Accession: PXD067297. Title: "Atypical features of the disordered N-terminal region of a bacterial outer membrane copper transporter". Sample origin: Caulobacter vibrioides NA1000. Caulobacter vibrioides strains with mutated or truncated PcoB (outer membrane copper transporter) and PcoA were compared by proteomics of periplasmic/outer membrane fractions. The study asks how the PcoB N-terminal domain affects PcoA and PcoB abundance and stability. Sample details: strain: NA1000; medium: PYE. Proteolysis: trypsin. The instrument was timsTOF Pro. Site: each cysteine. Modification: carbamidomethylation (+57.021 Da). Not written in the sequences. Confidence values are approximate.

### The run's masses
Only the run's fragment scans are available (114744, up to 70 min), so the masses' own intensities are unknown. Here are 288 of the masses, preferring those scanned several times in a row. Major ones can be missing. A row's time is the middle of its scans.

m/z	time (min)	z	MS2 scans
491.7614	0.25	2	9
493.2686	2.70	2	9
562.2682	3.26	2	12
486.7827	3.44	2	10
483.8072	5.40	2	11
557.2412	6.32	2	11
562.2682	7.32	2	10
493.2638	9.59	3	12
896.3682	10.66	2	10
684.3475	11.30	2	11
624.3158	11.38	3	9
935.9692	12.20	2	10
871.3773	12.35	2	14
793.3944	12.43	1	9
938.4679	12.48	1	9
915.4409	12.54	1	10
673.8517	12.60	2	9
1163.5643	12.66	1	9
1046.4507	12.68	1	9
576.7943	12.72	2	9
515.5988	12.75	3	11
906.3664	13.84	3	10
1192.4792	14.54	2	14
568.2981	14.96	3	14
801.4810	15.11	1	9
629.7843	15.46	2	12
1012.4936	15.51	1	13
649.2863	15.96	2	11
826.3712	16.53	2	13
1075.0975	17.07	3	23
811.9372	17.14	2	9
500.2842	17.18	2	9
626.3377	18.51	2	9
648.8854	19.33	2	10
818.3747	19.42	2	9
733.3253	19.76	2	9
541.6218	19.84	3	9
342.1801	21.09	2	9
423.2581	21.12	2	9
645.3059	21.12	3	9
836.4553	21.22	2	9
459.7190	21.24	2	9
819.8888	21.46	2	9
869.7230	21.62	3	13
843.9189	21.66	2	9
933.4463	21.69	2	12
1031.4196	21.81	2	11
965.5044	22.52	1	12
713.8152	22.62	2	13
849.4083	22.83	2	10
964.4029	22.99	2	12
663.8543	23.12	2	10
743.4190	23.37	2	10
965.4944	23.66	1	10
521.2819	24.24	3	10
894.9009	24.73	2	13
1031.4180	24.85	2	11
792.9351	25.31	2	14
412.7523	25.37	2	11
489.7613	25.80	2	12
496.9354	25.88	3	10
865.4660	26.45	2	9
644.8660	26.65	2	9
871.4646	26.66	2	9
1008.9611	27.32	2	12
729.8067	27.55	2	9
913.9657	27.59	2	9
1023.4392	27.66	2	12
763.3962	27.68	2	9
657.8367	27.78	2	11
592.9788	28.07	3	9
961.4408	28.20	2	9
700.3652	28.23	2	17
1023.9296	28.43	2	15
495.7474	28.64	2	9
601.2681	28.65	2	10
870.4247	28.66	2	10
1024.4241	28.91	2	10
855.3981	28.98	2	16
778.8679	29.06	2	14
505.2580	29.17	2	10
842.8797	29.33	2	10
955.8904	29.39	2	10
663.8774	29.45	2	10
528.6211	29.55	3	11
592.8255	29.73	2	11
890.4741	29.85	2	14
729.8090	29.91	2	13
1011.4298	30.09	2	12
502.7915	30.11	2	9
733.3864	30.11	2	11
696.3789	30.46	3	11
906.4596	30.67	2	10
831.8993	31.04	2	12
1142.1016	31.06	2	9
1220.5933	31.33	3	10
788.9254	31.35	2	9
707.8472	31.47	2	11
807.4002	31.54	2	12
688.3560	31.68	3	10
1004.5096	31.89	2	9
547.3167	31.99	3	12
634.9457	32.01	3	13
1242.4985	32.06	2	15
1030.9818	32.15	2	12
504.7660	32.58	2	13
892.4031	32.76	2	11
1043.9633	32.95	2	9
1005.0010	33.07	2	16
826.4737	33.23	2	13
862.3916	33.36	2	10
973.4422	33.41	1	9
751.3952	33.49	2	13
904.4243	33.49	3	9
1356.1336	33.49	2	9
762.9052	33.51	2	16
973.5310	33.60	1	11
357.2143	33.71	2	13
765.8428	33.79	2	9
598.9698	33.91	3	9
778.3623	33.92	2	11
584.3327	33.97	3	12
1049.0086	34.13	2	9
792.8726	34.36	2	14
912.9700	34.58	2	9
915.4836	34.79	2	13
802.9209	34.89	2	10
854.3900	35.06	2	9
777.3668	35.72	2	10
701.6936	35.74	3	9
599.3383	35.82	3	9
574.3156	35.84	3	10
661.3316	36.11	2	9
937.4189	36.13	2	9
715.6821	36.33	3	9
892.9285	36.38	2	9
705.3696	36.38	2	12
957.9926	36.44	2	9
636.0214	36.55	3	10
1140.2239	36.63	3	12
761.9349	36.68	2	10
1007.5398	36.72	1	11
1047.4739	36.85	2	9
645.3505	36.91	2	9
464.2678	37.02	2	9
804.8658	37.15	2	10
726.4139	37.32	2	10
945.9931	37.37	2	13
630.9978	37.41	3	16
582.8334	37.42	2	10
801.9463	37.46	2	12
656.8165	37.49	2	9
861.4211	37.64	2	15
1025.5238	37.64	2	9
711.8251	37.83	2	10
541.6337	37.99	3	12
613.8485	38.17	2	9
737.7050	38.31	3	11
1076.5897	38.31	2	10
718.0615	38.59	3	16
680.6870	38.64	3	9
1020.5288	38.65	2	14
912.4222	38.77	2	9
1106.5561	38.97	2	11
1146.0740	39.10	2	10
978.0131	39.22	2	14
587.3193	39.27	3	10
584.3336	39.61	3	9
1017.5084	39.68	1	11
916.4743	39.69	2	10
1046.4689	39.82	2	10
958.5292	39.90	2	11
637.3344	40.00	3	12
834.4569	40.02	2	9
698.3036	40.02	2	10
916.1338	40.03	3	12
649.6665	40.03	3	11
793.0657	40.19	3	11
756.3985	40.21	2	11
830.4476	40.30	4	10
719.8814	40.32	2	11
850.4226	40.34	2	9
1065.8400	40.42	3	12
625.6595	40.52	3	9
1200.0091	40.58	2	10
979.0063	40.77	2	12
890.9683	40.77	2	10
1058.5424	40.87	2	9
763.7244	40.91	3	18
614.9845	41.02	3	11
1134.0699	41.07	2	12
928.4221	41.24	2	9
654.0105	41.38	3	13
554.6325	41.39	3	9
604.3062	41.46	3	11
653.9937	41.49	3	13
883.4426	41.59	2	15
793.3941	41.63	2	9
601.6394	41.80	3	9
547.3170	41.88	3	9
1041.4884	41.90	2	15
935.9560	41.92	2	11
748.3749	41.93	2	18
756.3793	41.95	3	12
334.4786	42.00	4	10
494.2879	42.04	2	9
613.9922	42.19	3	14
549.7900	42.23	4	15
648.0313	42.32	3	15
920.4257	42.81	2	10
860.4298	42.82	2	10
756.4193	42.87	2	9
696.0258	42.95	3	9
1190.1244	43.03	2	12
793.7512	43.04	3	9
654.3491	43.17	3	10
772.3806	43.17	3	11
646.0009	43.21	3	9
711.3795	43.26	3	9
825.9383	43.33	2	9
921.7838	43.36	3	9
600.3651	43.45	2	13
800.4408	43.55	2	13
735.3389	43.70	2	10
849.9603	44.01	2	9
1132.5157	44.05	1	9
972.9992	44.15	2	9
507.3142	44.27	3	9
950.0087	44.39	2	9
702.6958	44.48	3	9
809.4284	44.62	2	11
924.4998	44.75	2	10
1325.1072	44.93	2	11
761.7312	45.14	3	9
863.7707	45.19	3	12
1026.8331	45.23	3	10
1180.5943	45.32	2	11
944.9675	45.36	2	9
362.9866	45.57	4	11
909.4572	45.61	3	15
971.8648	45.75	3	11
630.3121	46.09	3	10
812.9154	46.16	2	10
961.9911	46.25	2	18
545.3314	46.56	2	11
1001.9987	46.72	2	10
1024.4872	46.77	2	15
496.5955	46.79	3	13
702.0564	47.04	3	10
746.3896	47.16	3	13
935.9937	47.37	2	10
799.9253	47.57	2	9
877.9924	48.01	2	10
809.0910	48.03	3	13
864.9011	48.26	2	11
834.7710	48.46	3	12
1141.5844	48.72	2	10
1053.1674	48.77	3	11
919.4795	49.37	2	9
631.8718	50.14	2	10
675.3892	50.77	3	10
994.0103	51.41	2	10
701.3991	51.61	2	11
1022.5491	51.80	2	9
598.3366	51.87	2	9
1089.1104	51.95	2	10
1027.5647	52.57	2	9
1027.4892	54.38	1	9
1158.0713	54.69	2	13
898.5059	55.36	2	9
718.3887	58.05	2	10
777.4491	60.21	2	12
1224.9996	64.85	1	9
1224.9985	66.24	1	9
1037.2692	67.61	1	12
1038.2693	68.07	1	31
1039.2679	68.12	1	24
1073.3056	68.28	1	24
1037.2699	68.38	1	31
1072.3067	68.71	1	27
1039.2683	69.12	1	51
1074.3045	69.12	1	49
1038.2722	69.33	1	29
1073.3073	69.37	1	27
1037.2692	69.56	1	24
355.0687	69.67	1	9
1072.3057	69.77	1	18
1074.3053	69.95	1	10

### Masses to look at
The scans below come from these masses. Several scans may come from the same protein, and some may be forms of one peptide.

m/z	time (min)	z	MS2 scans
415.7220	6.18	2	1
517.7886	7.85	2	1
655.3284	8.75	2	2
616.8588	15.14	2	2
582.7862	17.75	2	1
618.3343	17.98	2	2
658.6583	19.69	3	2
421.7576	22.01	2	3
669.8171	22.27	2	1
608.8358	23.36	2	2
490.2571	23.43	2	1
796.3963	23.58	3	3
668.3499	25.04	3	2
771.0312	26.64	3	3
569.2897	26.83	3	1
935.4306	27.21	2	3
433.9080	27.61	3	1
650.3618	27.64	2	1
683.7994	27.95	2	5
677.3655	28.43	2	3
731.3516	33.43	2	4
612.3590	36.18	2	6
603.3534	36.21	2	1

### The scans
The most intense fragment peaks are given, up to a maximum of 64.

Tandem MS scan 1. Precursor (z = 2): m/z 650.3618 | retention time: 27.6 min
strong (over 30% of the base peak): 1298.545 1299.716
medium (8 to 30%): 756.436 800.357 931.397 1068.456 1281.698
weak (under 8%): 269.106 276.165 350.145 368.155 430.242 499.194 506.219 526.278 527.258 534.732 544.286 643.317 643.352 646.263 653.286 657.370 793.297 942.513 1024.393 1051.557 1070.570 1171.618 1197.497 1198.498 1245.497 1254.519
Interpreted peaks: 430.242 = y(4), 643.352 = y(6) +VN, 942.513 = y(8) +WL, 1070.570 = y(9) +Q, 1171.618 = y(10) +T, 544.286 = b(4), 657.370 = b(5) +L, 756.436 = b(6) +V, 526.278 = b(4)-H2O, 527.258 = b(4)-NH3, 1051.557 = b(9)-NH3, 1299.716 = p
Peptide: KTQWLVNPTGR
Est. probability: 99%
Protein: Methionine adenosyltransferase (metK, A0A0H3C5U2)
Apparently also in the isolation window: TEHMFFDDTR, 2+, precursor 649.78. Ions: 276.165 = y(2), 368.155 = b(3), 499.194 = b(4), 506.219 = y(4), 646.263 = b(5), 653.286 = y(5), 800.357 = y(6), 931.397 = y(7), 1068.456 = y(8), 1197.497 = y(9)

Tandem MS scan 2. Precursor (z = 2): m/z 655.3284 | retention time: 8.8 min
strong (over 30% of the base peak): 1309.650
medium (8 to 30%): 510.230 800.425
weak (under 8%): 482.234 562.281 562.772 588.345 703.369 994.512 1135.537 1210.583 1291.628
Interpreted peaks: 588.345 = y(5), 703.369 = y(6) +D, 800.425 = y(7) +P, 994.512 = y(9) +GH, 562.281 = y(10)++ +E, 1210.583 = y(11) +S, 510.230 = b(5), 1135.537 = b(11), 482.234 = a(5), 1309.650 = p
Peptide: VSEGHPDKVADR
Est. probability: 99%
Protein: Methionine adenosyltransferase (metK, A0A0H3C5U2)

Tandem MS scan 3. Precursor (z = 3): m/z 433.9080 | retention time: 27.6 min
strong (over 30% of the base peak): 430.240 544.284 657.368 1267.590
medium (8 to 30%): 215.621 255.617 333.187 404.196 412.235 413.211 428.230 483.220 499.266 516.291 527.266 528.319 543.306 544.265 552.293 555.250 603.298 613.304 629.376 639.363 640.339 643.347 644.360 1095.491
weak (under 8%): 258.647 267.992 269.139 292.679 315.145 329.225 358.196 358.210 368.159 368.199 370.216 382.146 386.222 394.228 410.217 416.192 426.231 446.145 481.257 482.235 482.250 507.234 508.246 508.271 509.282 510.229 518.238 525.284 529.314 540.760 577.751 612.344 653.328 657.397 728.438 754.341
The same neutral mass as scan 1, at another charge and at about the same time. Shared peaks include scan 1's b(4), b(5), y(4) and y(6).
Interpreted peaks: 333.187 = y(3) +TGR, 430.240 = y(4) +P, 215.621 = y(4)++, 643.347 = y(6) +VN, 358.210 = b(3) +KTQ, 544.284 = b(4) +W, 657.368 = b(5) +L, 412.235 = y(4)-H2O, 413.211 = y(4)-NH3, 527.266 = b(4)-NH3, 639.363 = b(5)-H2O, 640.339 = b(5)-NH3, 370.216 = b(6)-NH3++, 516.291 = a(4), 629.376 = a(5), 428.230 = p-NH3+++, 315.145 = internal QW, 416.192 = internal TQW
Peptide: KTQWLVNPTGR
Est. probability: 99%
Protein: Methionine adenosyltransferase (metK, A0A0H3C5U2)

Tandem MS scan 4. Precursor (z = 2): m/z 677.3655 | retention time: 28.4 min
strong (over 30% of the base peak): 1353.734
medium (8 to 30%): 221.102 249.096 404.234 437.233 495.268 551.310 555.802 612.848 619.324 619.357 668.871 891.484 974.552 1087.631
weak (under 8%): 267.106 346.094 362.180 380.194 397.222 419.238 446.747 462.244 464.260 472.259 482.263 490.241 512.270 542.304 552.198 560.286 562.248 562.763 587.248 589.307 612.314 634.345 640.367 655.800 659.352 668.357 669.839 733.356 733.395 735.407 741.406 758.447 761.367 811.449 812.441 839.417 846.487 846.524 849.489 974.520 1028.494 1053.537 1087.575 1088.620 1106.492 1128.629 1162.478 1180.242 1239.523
Interpreted peaks: 619.357 = y(5), 733.395 = y(6) +N, 846.487 = y(7) +L, 974.552 = y(8) +Q, 1087.631 = y(9) +L, 612.848 = y(10)++ +H, 267.106 = b(2) +EH, 380.194 = b(3) +L, 891.484 = b(7), 551.310 = b(9)++ +PI, 249.096 = b(2)-H2O, 362.180 = b(3)-H2O, 490.241 = b(4)-H2O, 437.233 = b(7)-H2O++, 542.304 = b(9)-H2O++, 668.357 = p-H2O++, 1353.734 = p
Peptide: EHLQLNRPIYA
Est. probability: 99%
Protein: Methionine adenosyltransferase (metK, A0A0H3C5U2)

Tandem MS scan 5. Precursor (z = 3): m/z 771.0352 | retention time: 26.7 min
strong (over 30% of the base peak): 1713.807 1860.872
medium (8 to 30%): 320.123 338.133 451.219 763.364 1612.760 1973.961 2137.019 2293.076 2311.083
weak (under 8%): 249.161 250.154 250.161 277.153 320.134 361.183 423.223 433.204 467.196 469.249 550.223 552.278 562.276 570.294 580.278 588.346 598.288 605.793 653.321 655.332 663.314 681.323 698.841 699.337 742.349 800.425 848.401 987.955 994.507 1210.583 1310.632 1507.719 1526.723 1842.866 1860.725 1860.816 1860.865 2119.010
Compared with scan 2, the neutral mass is about 1001.44 Da heavier. Shared peaks include that scan's y(5), y(7), y(9), y(10)++ and y(11).
Interpreted peaks: 361.183 = y(3) +ADR, 588.346 = y(5) +KV, 800.425 = y(7) +PD, 469.249 = y(8)++ +H, 994.507 = y(9) +G, 562.276 = y(10)++ +E, 1210.583 = y(11) +S, 605.793 = y(11)++, 655.332 = y(12)++ +V, 698.841 = y(13)++ +S, 763.364 = y(14)++ +E, 1612.760 = y(15) +S, 1713.807 = y(16) +T, 1860.872 = y(17) +F, 1973.961 = y(18) +I, 2137.019 = y(19) +Y, 338.133 = b(3) +SSY, 451.219 = b(4) +I, 598.288 = b(5) +F, 699.337 = b(6) +T, 1507.719 = y(14)-H2O, 848.401 = y(16)-H2O++, 1842.866 = y(17)-H2O, 2119.010 = y(19)-H2O, 320.123 = b(3)-H2O, 433.204 = b(4)-H2O, 580.278 = b(5)-H2O, 681.323 = b(6)-H2O, 423.223 = a(4), 570.294 = a(5), 2311.083 = p, 249.161 = internal YI-CO, 277.153 = internal YI
Peptide: SSYIFTSESVSEGHPDKVADR
Est. probability: 99%
Protein: Methionine adenosyltransferase (metK, A0A0H3C5U2)

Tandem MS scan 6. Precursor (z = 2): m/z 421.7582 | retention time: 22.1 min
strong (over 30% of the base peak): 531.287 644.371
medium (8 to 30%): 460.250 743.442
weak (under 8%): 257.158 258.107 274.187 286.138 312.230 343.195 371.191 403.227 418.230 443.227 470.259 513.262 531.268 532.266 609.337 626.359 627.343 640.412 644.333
Interpreted peaks: 274.187 = y(2) +VR, 403.227 = y(3) +E, 460.250 = y(4) +G, 531.287 = y(5) +A, 644.371 = y(6) +L, 743.442 = y(7) +V, 312.230 = b(3) +VVL, 257.158 = y(2)-NH3, 443.227 = y(4)-NH3, 626.359 = y(6)-H2O, 627.343 = y(6)-NH3, 258.107 = internal AGE, 286.138 = internal GEV, 371.191 = internal LAGE
Peptide: VVLAGEVR
Est. probability: 99%
Protein: Methionine adenosyltransferase (metK, A0A0H3C5U2)

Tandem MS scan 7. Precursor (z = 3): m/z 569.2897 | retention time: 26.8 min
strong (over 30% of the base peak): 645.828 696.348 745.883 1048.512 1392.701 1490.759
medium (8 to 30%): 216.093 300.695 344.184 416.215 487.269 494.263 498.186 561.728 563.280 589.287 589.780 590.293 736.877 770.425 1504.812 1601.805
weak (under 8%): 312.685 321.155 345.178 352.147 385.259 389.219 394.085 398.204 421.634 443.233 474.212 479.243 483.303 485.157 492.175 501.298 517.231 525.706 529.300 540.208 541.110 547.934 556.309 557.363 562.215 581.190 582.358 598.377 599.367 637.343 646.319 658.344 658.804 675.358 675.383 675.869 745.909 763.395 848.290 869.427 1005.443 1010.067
Interpreted peaks: 385.259 = y(3) +PLR, 598.377 = y(5) +GR, 770.425 = y(7) +GN(+0.98), 443.233 = y(8)++ +D, 1048.512 = y(9) +Y, 589.287 = y(10)++ +E, 645.828 = y(11)++ +L, 696.348 = y(12)++ +T, 1490.759 = y(13) +V, 745.883 = y(13)++, 416.215 = b(4), 529.300 = b(5) +L, 658.344 = b(6) +E, 736.877 = y(13)-H2O++, 1601.805 = y(14)-NH3, 398.204 = b(4)-H2O, 563.280 = p-H2O+++, 344.184 = internal TLE
Peptide: SQVTLEYDGN(+0.98)GRPLR
Est. probability: 95%
Protein: Methionine adenosyltransferase (metK, A0A0H3C5U2)

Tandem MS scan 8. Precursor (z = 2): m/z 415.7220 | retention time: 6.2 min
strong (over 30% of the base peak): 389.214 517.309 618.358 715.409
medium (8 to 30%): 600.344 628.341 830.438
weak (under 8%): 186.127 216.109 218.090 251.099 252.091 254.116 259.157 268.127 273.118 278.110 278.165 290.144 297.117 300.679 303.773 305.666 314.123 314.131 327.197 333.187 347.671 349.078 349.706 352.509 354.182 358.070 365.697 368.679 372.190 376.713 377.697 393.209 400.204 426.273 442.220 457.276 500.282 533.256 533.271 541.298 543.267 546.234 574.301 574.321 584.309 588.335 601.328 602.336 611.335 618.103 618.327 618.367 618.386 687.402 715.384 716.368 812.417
Interpreted peaks: 290.144 = y(2) +DR, 389.214 = y(3) +V, 517.309 = y(4) +K, 259.157 = y(4)++, 618.358 = y(5) +T, 715.409 = y(6) +P, 314.131 = b(3) +DPT, 541.298 = b(5) +KV, 273.118 = y(2)-NH3, 372.190 = y(3)-NH3, 500.282 = y(4)-NH3, 600.344 = y(5)-H2O, 601.328 = y(5)-NH3, 300.679 = y(5)-H2O++, 830.438 = p, 426.273 = internal PTKV
Peptide: DPTKVDR
Est. probability: 99%
Protein: Methionine adenosyltransferase (metK, A0A0H3C5U2)

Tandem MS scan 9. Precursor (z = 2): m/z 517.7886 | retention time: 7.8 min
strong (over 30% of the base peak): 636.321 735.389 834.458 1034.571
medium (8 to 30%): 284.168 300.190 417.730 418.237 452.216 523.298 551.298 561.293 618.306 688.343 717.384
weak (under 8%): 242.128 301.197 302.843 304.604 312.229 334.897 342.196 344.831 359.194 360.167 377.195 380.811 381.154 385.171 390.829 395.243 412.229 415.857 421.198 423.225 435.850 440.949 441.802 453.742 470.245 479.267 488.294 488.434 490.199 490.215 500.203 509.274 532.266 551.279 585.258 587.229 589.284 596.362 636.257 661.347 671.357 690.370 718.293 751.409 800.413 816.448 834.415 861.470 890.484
Interpreted peaks: 284.168 = y(2) +HK, 412.229 = y(3) +Q, 636.321 = y(5) +SH, 735.389 = y(6) +V, 834.458 = y(7) +V, 417.730 = y(7)++, 300.190 = b(3) +SIV, 751.409 = b(7), 532.266 = y(4)-NH3, 618.306 = y(5)-H2O, 717.384 = y(6)-H2O, 359.194 = y(6)-H2O++, 816.448 = y(7)-H2O, 509.274 = p-NH3++, 1034.571 = p, 312.229 = internal IVV, 490.215 = internal SHQH
Peptide: SIVVSHQHK
Est. probability: 98%
Protein: Methionine adenosyltransferase (metK, A0A0H3C5U2)

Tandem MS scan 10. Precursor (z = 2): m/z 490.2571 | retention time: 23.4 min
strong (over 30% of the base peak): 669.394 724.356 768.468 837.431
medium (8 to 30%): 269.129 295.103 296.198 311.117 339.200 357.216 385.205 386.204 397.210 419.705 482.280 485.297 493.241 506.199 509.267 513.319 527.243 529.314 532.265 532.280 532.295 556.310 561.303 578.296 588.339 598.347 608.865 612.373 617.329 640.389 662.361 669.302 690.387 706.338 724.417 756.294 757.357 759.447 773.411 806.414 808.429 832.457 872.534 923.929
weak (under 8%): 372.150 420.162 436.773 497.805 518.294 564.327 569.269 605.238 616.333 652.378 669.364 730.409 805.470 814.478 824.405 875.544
Interpreted peaks: 724.356 = y(6), 837.431 = y(7) +I, 612.373 = b(6), 669.394 = b(7) +G, 832.457 = b(8) +Y, 706.338 = y(6)-H2O, 357.216 = internal IKD
Peptide: AAIKDIGYE
Est. probability: 99%
Protein: Methionine adenosyltransferase (metK, A0A0H3C5U2)

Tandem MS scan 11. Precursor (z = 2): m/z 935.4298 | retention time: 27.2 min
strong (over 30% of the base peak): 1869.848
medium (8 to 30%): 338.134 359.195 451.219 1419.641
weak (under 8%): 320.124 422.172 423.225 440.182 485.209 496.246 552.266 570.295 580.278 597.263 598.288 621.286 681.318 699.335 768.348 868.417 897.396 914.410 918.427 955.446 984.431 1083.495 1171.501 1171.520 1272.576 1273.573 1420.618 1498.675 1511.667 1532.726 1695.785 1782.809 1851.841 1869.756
Relative to scan 5, the neutral mass is about 441.24 Da lighter. The peaks in common include scan 5's b(3), b(4), b(5) and b(6). Shifted by that mass: scan 5's y(7) to 359.195 (y(3) here), y(15) to 1171.520 (y(11) here), y(16) to 1272.576 (y(12) here), y(17) to 1419.641 (y(13) here), y(18) to 1532.726 (y(14) here).
Interpreted peaks: 359.195 = y(3) +PDK, 496.246 = y(4) +H, 868.417 = y(8), 955.446 = y(9) +S, 1171.520 = y(11) +SE, 1272.576 = y(12) +T, 1419.641 = y(13) +F, 1532.726 = y(14) +I, 1695.785 = y(15) +Y, 1782.809 = y(16) +S, 338.134 = b(3) +SSY, 451.219 = b(4) +I, 598.288 = b(5) +F, 699.335 = b(6) +T, 1511.667 = b(14), 320.124 = b(3)-H2O, 580.278 = b(5)-H2O, 681.318 = b(6)-H2O, 768.348 = b(7)-H2O, 897.396 = b(8)-H2O, 984.431 = b(9)-H2O, 1083.495 = b(10)-H2O, 423.225 = a(4), 570.295 = a(5), 1869.848 = p, 1273.573 = y(12) isotope
Peptide: SSYIFTSESVSEGHPDK
Est. probability: 99%
Protein: Methionine adenosyltransferase (metK, A0A0H3C5U2)

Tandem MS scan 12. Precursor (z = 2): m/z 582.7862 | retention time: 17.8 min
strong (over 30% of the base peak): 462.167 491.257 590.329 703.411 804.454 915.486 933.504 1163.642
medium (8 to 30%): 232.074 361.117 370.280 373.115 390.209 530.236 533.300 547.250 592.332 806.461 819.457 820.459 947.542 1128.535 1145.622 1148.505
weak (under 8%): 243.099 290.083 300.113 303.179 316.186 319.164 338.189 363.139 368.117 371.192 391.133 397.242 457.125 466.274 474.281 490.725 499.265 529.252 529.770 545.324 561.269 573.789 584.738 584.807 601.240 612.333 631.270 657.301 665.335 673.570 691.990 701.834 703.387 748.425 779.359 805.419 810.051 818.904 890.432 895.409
Interpreted peaks: 390.209 = y(3) +TNR, 491.257 = y(4) +T, 590.329 = y(5) +V, 703.411 = y(6) +L, 804.454 = y(7) +T, 933.504 = y(8) +E, 232.074 = b(2) +AC, 361.117 = b(3) +E, 462.167 = b(4) +T, 915.486 = y(8)-H2O, 573.789 = p-H2O++
Peptide: ACETLVTTNR
Est. probability: 99%
Protein: Methionine adenosyltransferase (metK, A0A0H3C5U2)

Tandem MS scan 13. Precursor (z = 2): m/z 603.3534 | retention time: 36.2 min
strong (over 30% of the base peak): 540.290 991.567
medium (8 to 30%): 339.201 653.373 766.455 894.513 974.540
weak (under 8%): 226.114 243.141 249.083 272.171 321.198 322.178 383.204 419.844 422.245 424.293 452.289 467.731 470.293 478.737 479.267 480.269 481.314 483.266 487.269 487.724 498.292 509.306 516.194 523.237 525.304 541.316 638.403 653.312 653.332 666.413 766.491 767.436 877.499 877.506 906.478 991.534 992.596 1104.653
Interpreted peaks: 272.171 = y(2) +PR, 483.266 = y(5) +GAT(-18.01), 540.290 = y(6) +G, 653.373 = y(7) +I, 766.455 = y(8) +L, 894.513 = y(9) +Q, 991.567 = y(10) +P, 1104.653 = y(11) +L, 666.413 = b(6), 974.540 = y(10)-NH3, 339.201 = internal LPQ, 452.289 = internal LPQL, 509.306 = internal PQLIG
Peptide: TLPQLIGGAT(-18.01)PR
Est. probability: 85%
Next best: anything else [15%]
Protein: Methionine adenosyltransferase (metK, A0A0H3C5U2)

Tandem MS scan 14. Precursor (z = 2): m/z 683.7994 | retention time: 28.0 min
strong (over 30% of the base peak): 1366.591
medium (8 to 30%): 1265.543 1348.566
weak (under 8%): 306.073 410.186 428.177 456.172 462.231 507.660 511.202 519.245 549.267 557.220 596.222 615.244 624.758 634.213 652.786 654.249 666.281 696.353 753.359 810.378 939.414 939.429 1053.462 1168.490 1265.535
Interpreted peaks: 462.231 = y(3) +WEK, 549.267 = y(4) +S, 753.359 = y(6) +GF, 810.378 = y(7) +G, 939.414 = y(8) +E, 1053.462 = y(9) +N, 1168.490 = y(10) +D, 1265.543 = y(11) +P, 428.177 = b(4), 557.220 = b(5) +E, 624.758 = y(11)-NH3++, 1366.591 = p, 456.172 = internal PDNE
Peptide: TPDNEGGFSWEK
Est. probability: 99%
Protein: Methionine adenosyltransferase (metK, A0A0H3C5U2)

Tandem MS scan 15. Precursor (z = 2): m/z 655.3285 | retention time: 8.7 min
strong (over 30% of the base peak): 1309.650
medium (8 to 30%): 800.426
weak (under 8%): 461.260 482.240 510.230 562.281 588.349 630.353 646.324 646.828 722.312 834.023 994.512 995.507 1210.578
The same precursor as scan 2 and at about the same time. The peaks in common include scan 2's b(5), y(5), y(7), y(9), y(10)++ and y(11).
Interpreted peaks: 588.349 = y(5), 800.426 = y(7) +PD, 994.512 = y(9) +GH, 562.281 = y(10)++ +E, 1210.578 = y(11) +S, 510.230 = b(5), 722.312 = b(7) +PD, 482.240 = a(5), 646.324 = p-H2O++, 646.828 = p-NH3++, 1309.650 = p
Peptide: VSEGHPDKVADR
Est. probability: 90%
Protein: Methionine adenosyltransferase (metK, A0A0H3C5U2)

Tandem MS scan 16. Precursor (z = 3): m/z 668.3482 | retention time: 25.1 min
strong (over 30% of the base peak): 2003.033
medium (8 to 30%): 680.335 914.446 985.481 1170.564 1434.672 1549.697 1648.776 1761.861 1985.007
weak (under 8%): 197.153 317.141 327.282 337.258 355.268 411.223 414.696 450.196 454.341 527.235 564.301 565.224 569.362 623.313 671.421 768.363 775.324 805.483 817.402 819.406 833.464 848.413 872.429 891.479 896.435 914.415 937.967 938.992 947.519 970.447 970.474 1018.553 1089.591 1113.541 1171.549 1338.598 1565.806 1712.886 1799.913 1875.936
Interpreted peaks: 623.313 = y(7), 680.335 = y(8) +G, 817.402 = y(9) +H, 914.446 = y(10) +P, 985.481 = y(11) +A, 1113.541 = y(13) +GA, 1170.564 = y(14) +G, 1434.672 = y(16) +TY, 1549.697 = y(17) +D, 1648.776 = y(18) +V, 1761.861 = y(19) +I, 937.967 = y(20)++ +I, 355.268 = b(3) +KII, 454.341 = b(4) +V, 569.362 = b(5) +D, 947.519 = b(9), 1018.553 = b(10) +A, 1089.591 = b(11) +A, 1565.806 = b(17), 1712.886 = b(18) +F, 1799.913 = b(19) +S, 896.435 = y(10)-H2O, 872.429 = y(19)-H2O++, 337.258 = b(3)-H2O, 2003.033 = p
Peptide: KIIVDTYGGAAPHGGGAFSGK
Est. probability: 99%
Protein: Methionine adenosyltransferase (metK, A0A0H3C5U2)

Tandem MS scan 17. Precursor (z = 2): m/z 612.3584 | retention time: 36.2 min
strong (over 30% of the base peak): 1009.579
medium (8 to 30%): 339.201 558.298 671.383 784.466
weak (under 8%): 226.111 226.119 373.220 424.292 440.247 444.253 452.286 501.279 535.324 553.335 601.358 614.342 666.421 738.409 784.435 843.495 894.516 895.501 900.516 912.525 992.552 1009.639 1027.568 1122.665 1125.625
Relative to scan 13, this peptide measures about 18.01 Da heavier. The peaks in common include that scan's b(6). Moved by the same mass: that scan's y(5) to 501.279, y(6) to 558.298, y(7) to 671.383, y(8) to 784.466, y(9) to 912.525.
Interpreted peaks: 373.220 = y(3) +TPR, 444.253 = y(4) +A, 501.279 = y(5) +G, 558.298 = y(6) +G, 671.383 = y(7) +I, 784.466 = y(8) +L, 912.525 = y(9) +Q, 1009.579 = y(10) +P, 1122.665 = y(11) +L, 440.247 = b(4), 553.335 = b(5) +L, 666.421 = b(6) +I, 894.516 = y(9)-H2O, 895.501 = y(9)-NH3, 992.552 = y(10)-NH3, 535.324 = b(5)-H2O, 226.119 = internal PQ, 339.201 = internal LPQ, 452.286 = internal LPQL
Peptide: TLPQLIGGATPR
Est. probability: 99%
Protein: Methionine adenosyltransferase (metK, A0A0H3C5U2)

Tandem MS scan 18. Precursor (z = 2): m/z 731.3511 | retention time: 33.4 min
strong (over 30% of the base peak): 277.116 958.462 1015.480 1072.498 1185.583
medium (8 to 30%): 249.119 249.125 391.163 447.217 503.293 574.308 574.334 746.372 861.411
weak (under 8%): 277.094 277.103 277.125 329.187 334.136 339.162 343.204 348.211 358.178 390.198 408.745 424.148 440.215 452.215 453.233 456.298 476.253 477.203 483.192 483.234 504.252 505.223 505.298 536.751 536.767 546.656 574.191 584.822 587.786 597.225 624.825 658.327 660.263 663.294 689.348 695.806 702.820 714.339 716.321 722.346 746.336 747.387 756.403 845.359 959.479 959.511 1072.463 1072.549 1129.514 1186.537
Interpreted peaks: 503.293 = y(5), 574.334 = y(6) +A, 689.348 = y(7) +D, 746.372 = y(8) +G, 861.411 = y(9) +D, 958.462 = y(10) +P, 1015.480 = y(11) +G, 1072.498 = y(12) +G, 536.751 = y(12)++, 1185.583 = y(13) +I, 277.116 = b(2) +FE, 390.198 = b(3) +I, 447.217 = b(4) +G, 504.252 = b(5) +G, 716.321 = b(7) +PD, 1129.514 = b(12), 249.125 = a(2), 722.346 = p-H2O++
Peptide: FEIGGPDGDAGLTGR
Est. probability: 99%
Protein: Methionine adenosyltransferase (metK, A0A0H3C5U2)

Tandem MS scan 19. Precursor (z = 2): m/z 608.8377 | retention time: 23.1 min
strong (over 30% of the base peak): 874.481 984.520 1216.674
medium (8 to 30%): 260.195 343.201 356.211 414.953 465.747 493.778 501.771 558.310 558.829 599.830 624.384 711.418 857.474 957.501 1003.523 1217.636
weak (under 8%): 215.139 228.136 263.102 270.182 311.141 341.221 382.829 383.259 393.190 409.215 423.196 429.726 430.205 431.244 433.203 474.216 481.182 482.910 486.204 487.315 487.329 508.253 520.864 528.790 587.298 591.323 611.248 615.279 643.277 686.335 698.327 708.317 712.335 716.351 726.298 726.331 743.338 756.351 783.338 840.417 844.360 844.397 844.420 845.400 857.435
Interpreted peaks: 260.195 = y(2) +LK, 487.329 = y(4) +NI, 624.384 = y(5) +H, 711.418 = y(6) +S, 356.211 = y(6)++, 874.481 = y(7) +Y, 501.771 = y(8)++ +Q, 558.310 = y(9)++ +L, 215.139 = b(2) +TL, 343.201 = b(3) +Q, 844.397 = b(7), 984.520 = y(8)-H2O, 712.335 = b(6)-H2O, 599.830 = p-H2O++, 1216.674 = p, 228.136 = internal NI, 341.221 = internal NIL
Peptide: TLQYSHNILK
Est. probability: 99%
Protein: Methionine adenosyltransferase (metK, A0A0H3C5U2)

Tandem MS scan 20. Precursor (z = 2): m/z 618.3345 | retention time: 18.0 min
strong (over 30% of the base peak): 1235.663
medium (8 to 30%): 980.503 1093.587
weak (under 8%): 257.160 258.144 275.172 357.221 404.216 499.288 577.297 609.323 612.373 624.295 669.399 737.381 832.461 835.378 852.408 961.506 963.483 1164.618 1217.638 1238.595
Compared with scan 10, the neutral mass is about 256.15 Da heavier. The peaks in common include that scan's b(6), b(7) and b(8). Moved by the same mass: that scan's y(6) to 980.503 (y(8) here), y(7) to 1093.587 (y(9) here).
Interpreted peaks: 275.172 = y(2) +QK, 404.216 = y(3) +E, 624.295 = y(5) +GY, 737.381 = y(6) +I, 852.408 = y(7) +D, 980.503 = y(8) +K, 1093.587 = y(9) +I, 1164.618 = y(10) +A, 499.288 = b(5), 612.373 = b(6) +I, 669.399 = b(7) +G, 832.461 = b(8) +Y, 961.506 = b(9) +E, 257.160 = y(2)-H2O, 258.144 = y(2)-NH3, 835.378 = y(7)-NH3, 963.483 = y(8)-NH3, 609.323 = p-H2O++, 1235.663 = p
Peptide: AAIKDIGYEQK
Est. probability: 99%
Protein: Methionine adenosyltransferase (metK, A0A0H3C5U2)

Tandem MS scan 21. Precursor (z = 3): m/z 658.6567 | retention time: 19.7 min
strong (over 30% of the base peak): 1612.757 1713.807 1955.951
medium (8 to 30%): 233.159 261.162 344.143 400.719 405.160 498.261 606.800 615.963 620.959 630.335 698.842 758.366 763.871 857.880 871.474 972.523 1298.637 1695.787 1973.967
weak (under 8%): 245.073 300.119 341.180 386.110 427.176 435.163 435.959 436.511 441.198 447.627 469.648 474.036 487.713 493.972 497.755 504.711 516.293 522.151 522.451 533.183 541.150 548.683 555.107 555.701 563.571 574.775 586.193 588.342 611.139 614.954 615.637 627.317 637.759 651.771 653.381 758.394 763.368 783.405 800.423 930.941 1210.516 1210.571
Relative to scan 5, this peptide measures about 337.14 Da lighter. The peaks in common include that scan's y(5), y(7), y(11), y(13)++, y(14)++, y(15) and y(16).
Interpreted peaks: 588.342 = y(5), 800.423 = y(7) +PD, 400.719 = y(7)++, 497.755 = y(9)++ +GH, 1210.571 = y(11) +SE, 698.842 = y(13)++ +SV, 763.368 = y(14)++ +E, 1612.757 = y(15) +S, 1713.807 = y(16) +T, 930.941 = y(17)++ +F, 620.959 = y(17)+++, 261.162 = b(2) +IF, 783.405 = y(7)-NH3, 1695.787 = y(16)-H2O, 1973.967 = p, 341.180 = internal PDK, 405.160 = internal TSES, 763.871 = y(14)++ isotope
Peptide: IFTSESVSEGHPDKVADR
Est. probability: 99%
Protein: Methionine adenosyltransferase (metK, A0A0H3C5U2)

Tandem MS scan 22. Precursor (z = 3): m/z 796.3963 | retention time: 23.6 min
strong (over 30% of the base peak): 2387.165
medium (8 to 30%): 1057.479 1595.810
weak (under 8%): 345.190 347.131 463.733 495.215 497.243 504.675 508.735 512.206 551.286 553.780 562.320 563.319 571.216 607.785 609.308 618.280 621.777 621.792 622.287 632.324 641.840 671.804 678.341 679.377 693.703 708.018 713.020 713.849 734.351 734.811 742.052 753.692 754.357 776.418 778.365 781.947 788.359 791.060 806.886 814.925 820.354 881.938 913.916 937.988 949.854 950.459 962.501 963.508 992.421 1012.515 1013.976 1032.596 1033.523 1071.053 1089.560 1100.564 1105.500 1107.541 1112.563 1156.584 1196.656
Interpreted peaks: 562.320 = y(5), 776.418 = y(7) +VD, 641.840 = y(12)++, 881.938 = y(17)++, 1112.563 = y(21)++, 512.206 = b(4), 1105.500 = b(10), 621.792 = b(11)++ +H, 678.341 = b(12)++ +I, 713.849 = b(13)++ +A, 347.131 = b(3)-H2O, 508.735 = b(9)-H2O++, 2387.165 = p
Peptide: YSNFLHGQSAHIAQGVDATDKK
Est. probability: 90%
Protein: Methionine adenosyltransferase (metK, A0A0H3C5U2)

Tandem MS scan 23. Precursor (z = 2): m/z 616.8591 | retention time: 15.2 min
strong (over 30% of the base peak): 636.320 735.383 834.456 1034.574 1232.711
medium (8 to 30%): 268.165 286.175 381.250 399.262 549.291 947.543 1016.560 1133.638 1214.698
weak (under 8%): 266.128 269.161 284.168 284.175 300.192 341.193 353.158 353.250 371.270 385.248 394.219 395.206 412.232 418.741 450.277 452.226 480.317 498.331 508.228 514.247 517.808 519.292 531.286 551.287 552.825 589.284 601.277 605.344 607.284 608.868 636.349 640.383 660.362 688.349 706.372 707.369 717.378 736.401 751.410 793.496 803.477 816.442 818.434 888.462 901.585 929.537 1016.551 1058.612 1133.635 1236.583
Relative to scan 9, this peptide measures about 198.14 Da heavier. The peaks in common include scan 9's y(2), y(3), y(5), y(6) and y(7). Shifted by that mass: that scan's b(3) to 498.331 (b(5) here).
Interpreted peaks: 284.175 = y(2) +HK, 412.232 = y(3) +Q, 549.291 = y(4) +H, 636.320 = y(5) +S, 735.383 = y(6) +V, 834.456 = y(7) +V, 947.543 = y(8) +I, 1034.574 = y(9) +S, 1133.638 = y(10) +V, 286.175 = b(3) +VVS, 399.262 = b(4) +I, 498.331 = b(5) +V, 394.219 = y(3)-H2O, 395.206 = y(3)-NH3, 717.378 = y(6)-H2O, 816.442 = y(7)-H2O, 929.537 = y(8)-H2O, 1016.560 = y(9)-H2O, 268.165 = b(3)-H2O, 381.250 = b(4)-H2O, 480.317 = b(5)-H2O, 803.477 = b(8)-H2O, 1232.711 = p, 300.192 = internal VSI, 353.158 = internal SHQ, 452.226 = internal VSHQ
Peptide: VVSIVVSHQHK
Est. probability: 99%
Protein: Methionine adenosyltransferase (metK, A0A0H3C5U2)

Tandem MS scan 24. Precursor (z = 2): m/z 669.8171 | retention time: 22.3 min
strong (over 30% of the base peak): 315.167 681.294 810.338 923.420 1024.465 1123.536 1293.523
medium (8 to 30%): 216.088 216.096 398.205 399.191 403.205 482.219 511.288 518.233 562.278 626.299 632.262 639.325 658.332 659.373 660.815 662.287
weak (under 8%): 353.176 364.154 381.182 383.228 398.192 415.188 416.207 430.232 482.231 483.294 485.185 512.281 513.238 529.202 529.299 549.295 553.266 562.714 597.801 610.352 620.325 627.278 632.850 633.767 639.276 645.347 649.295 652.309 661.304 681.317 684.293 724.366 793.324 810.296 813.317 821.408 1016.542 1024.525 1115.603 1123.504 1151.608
Compared with scan 7, this peptide measures about 367.23 Da lighter. Recurring here: scan 7's b(4), b(5) and b(6). Moved by the same mass, divided by the ion's charge: scan 7's y(7) to 403.205 (y(4) here), y(9) to 681.294 (y(6) here), y(13) to 1123.536 (y(10) here), y(13)++ to 562.278 (y(10)++ here).
Interpreted peaks: 403.205 = y(4), 518.233 = y(5) +D, 681.294 = y(6) +Y, 810.338 = y(7) +E, 923.420 = y(8) +L, 1024.465 = y(9) +T, 1123.536 = y(10) +V, 562.278 = y(10)++, 626.299 = y(11)++ +Q, 216.096 = b(2) +SQ, 315.167 = b(3) +V, 416.207 = b(4) +T, 529.299 = b(5) +L, 658.332 = b(6) +E, 821.408 = b(7) +Y, 793.324 = y(7)-NH3, 553.266 = y(10)-H2O++, 398.205 = b(4)-H2O, 399.191 = b(4)-NH3, 511.288 = b(5)-H2O, 512.281 = b(5)-NH3, 660.815 = p-H2O++, 661.304 = p-NH3++
Peptide: SQVTLEYDGNGR
Est. probability: 99%
Protein: Methionine adenosyltransferase (metK, A0A0H3C5U2)

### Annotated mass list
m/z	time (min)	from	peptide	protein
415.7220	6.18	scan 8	DPTKVDR	metK
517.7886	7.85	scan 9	SIVVSHQHK	metK
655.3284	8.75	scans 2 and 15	VSEGHPDKVADR	metK
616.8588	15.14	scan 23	VVSIVVSHQHK	metK
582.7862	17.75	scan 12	ACETLVTTNR	metK
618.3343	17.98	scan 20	AAIKDIGYEQK	metK
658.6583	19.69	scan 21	IFTSESVSEGHPDKVADR	metK
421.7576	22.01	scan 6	VVLAGEVR	metK
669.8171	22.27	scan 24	SQVTLEYDGNGR	metK
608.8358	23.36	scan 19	TLQYSHNILK	metK
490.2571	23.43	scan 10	AAIKDIGYE	metK
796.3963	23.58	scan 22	YSNFLHGQSAHIAQGVDATDKK	metK
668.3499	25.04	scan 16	KIIVDTYGGAAPHGGGAFSGK	metK
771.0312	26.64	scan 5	SSYIFTSESVSEGHPDKVADR	metK
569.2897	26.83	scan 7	SQVTLEYDGN(+0.98)GRPLR	metK
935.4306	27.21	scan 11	SSYIFTSESVSEGHPDK	metK
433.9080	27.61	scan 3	KTQWLVNPTGR	metK
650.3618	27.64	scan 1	KTQWLVNPTGR	metK
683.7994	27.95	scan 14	TPDNEGGFSWEK	metK
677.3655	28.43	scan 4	EHLQLNRPIYA	metK
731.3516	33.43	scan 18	FEIGGPDGDAGLTGR	metK
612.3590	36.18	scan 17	TLPQLIGGATPR	metK
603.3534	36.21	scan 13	TLPQLIGGAT(-18.01)PR	metK

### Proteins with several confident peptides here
- Scans 1, 2, 3, 4, 5, 6, 7, 8, 9, 10, 11, 12, 13, 14, 15, 16, 17, 18, 19, 20, 21, 22, 23 and 24: 21 peptides of Methionine adenosyltransferase (metK, A0A0H3C5U2). These scans cover residues 4-24, 43-60, 88-98, 107-128, 153-162, 182-207, 240-293, 349-360, 364-374 and 385-396 of its 407 residues.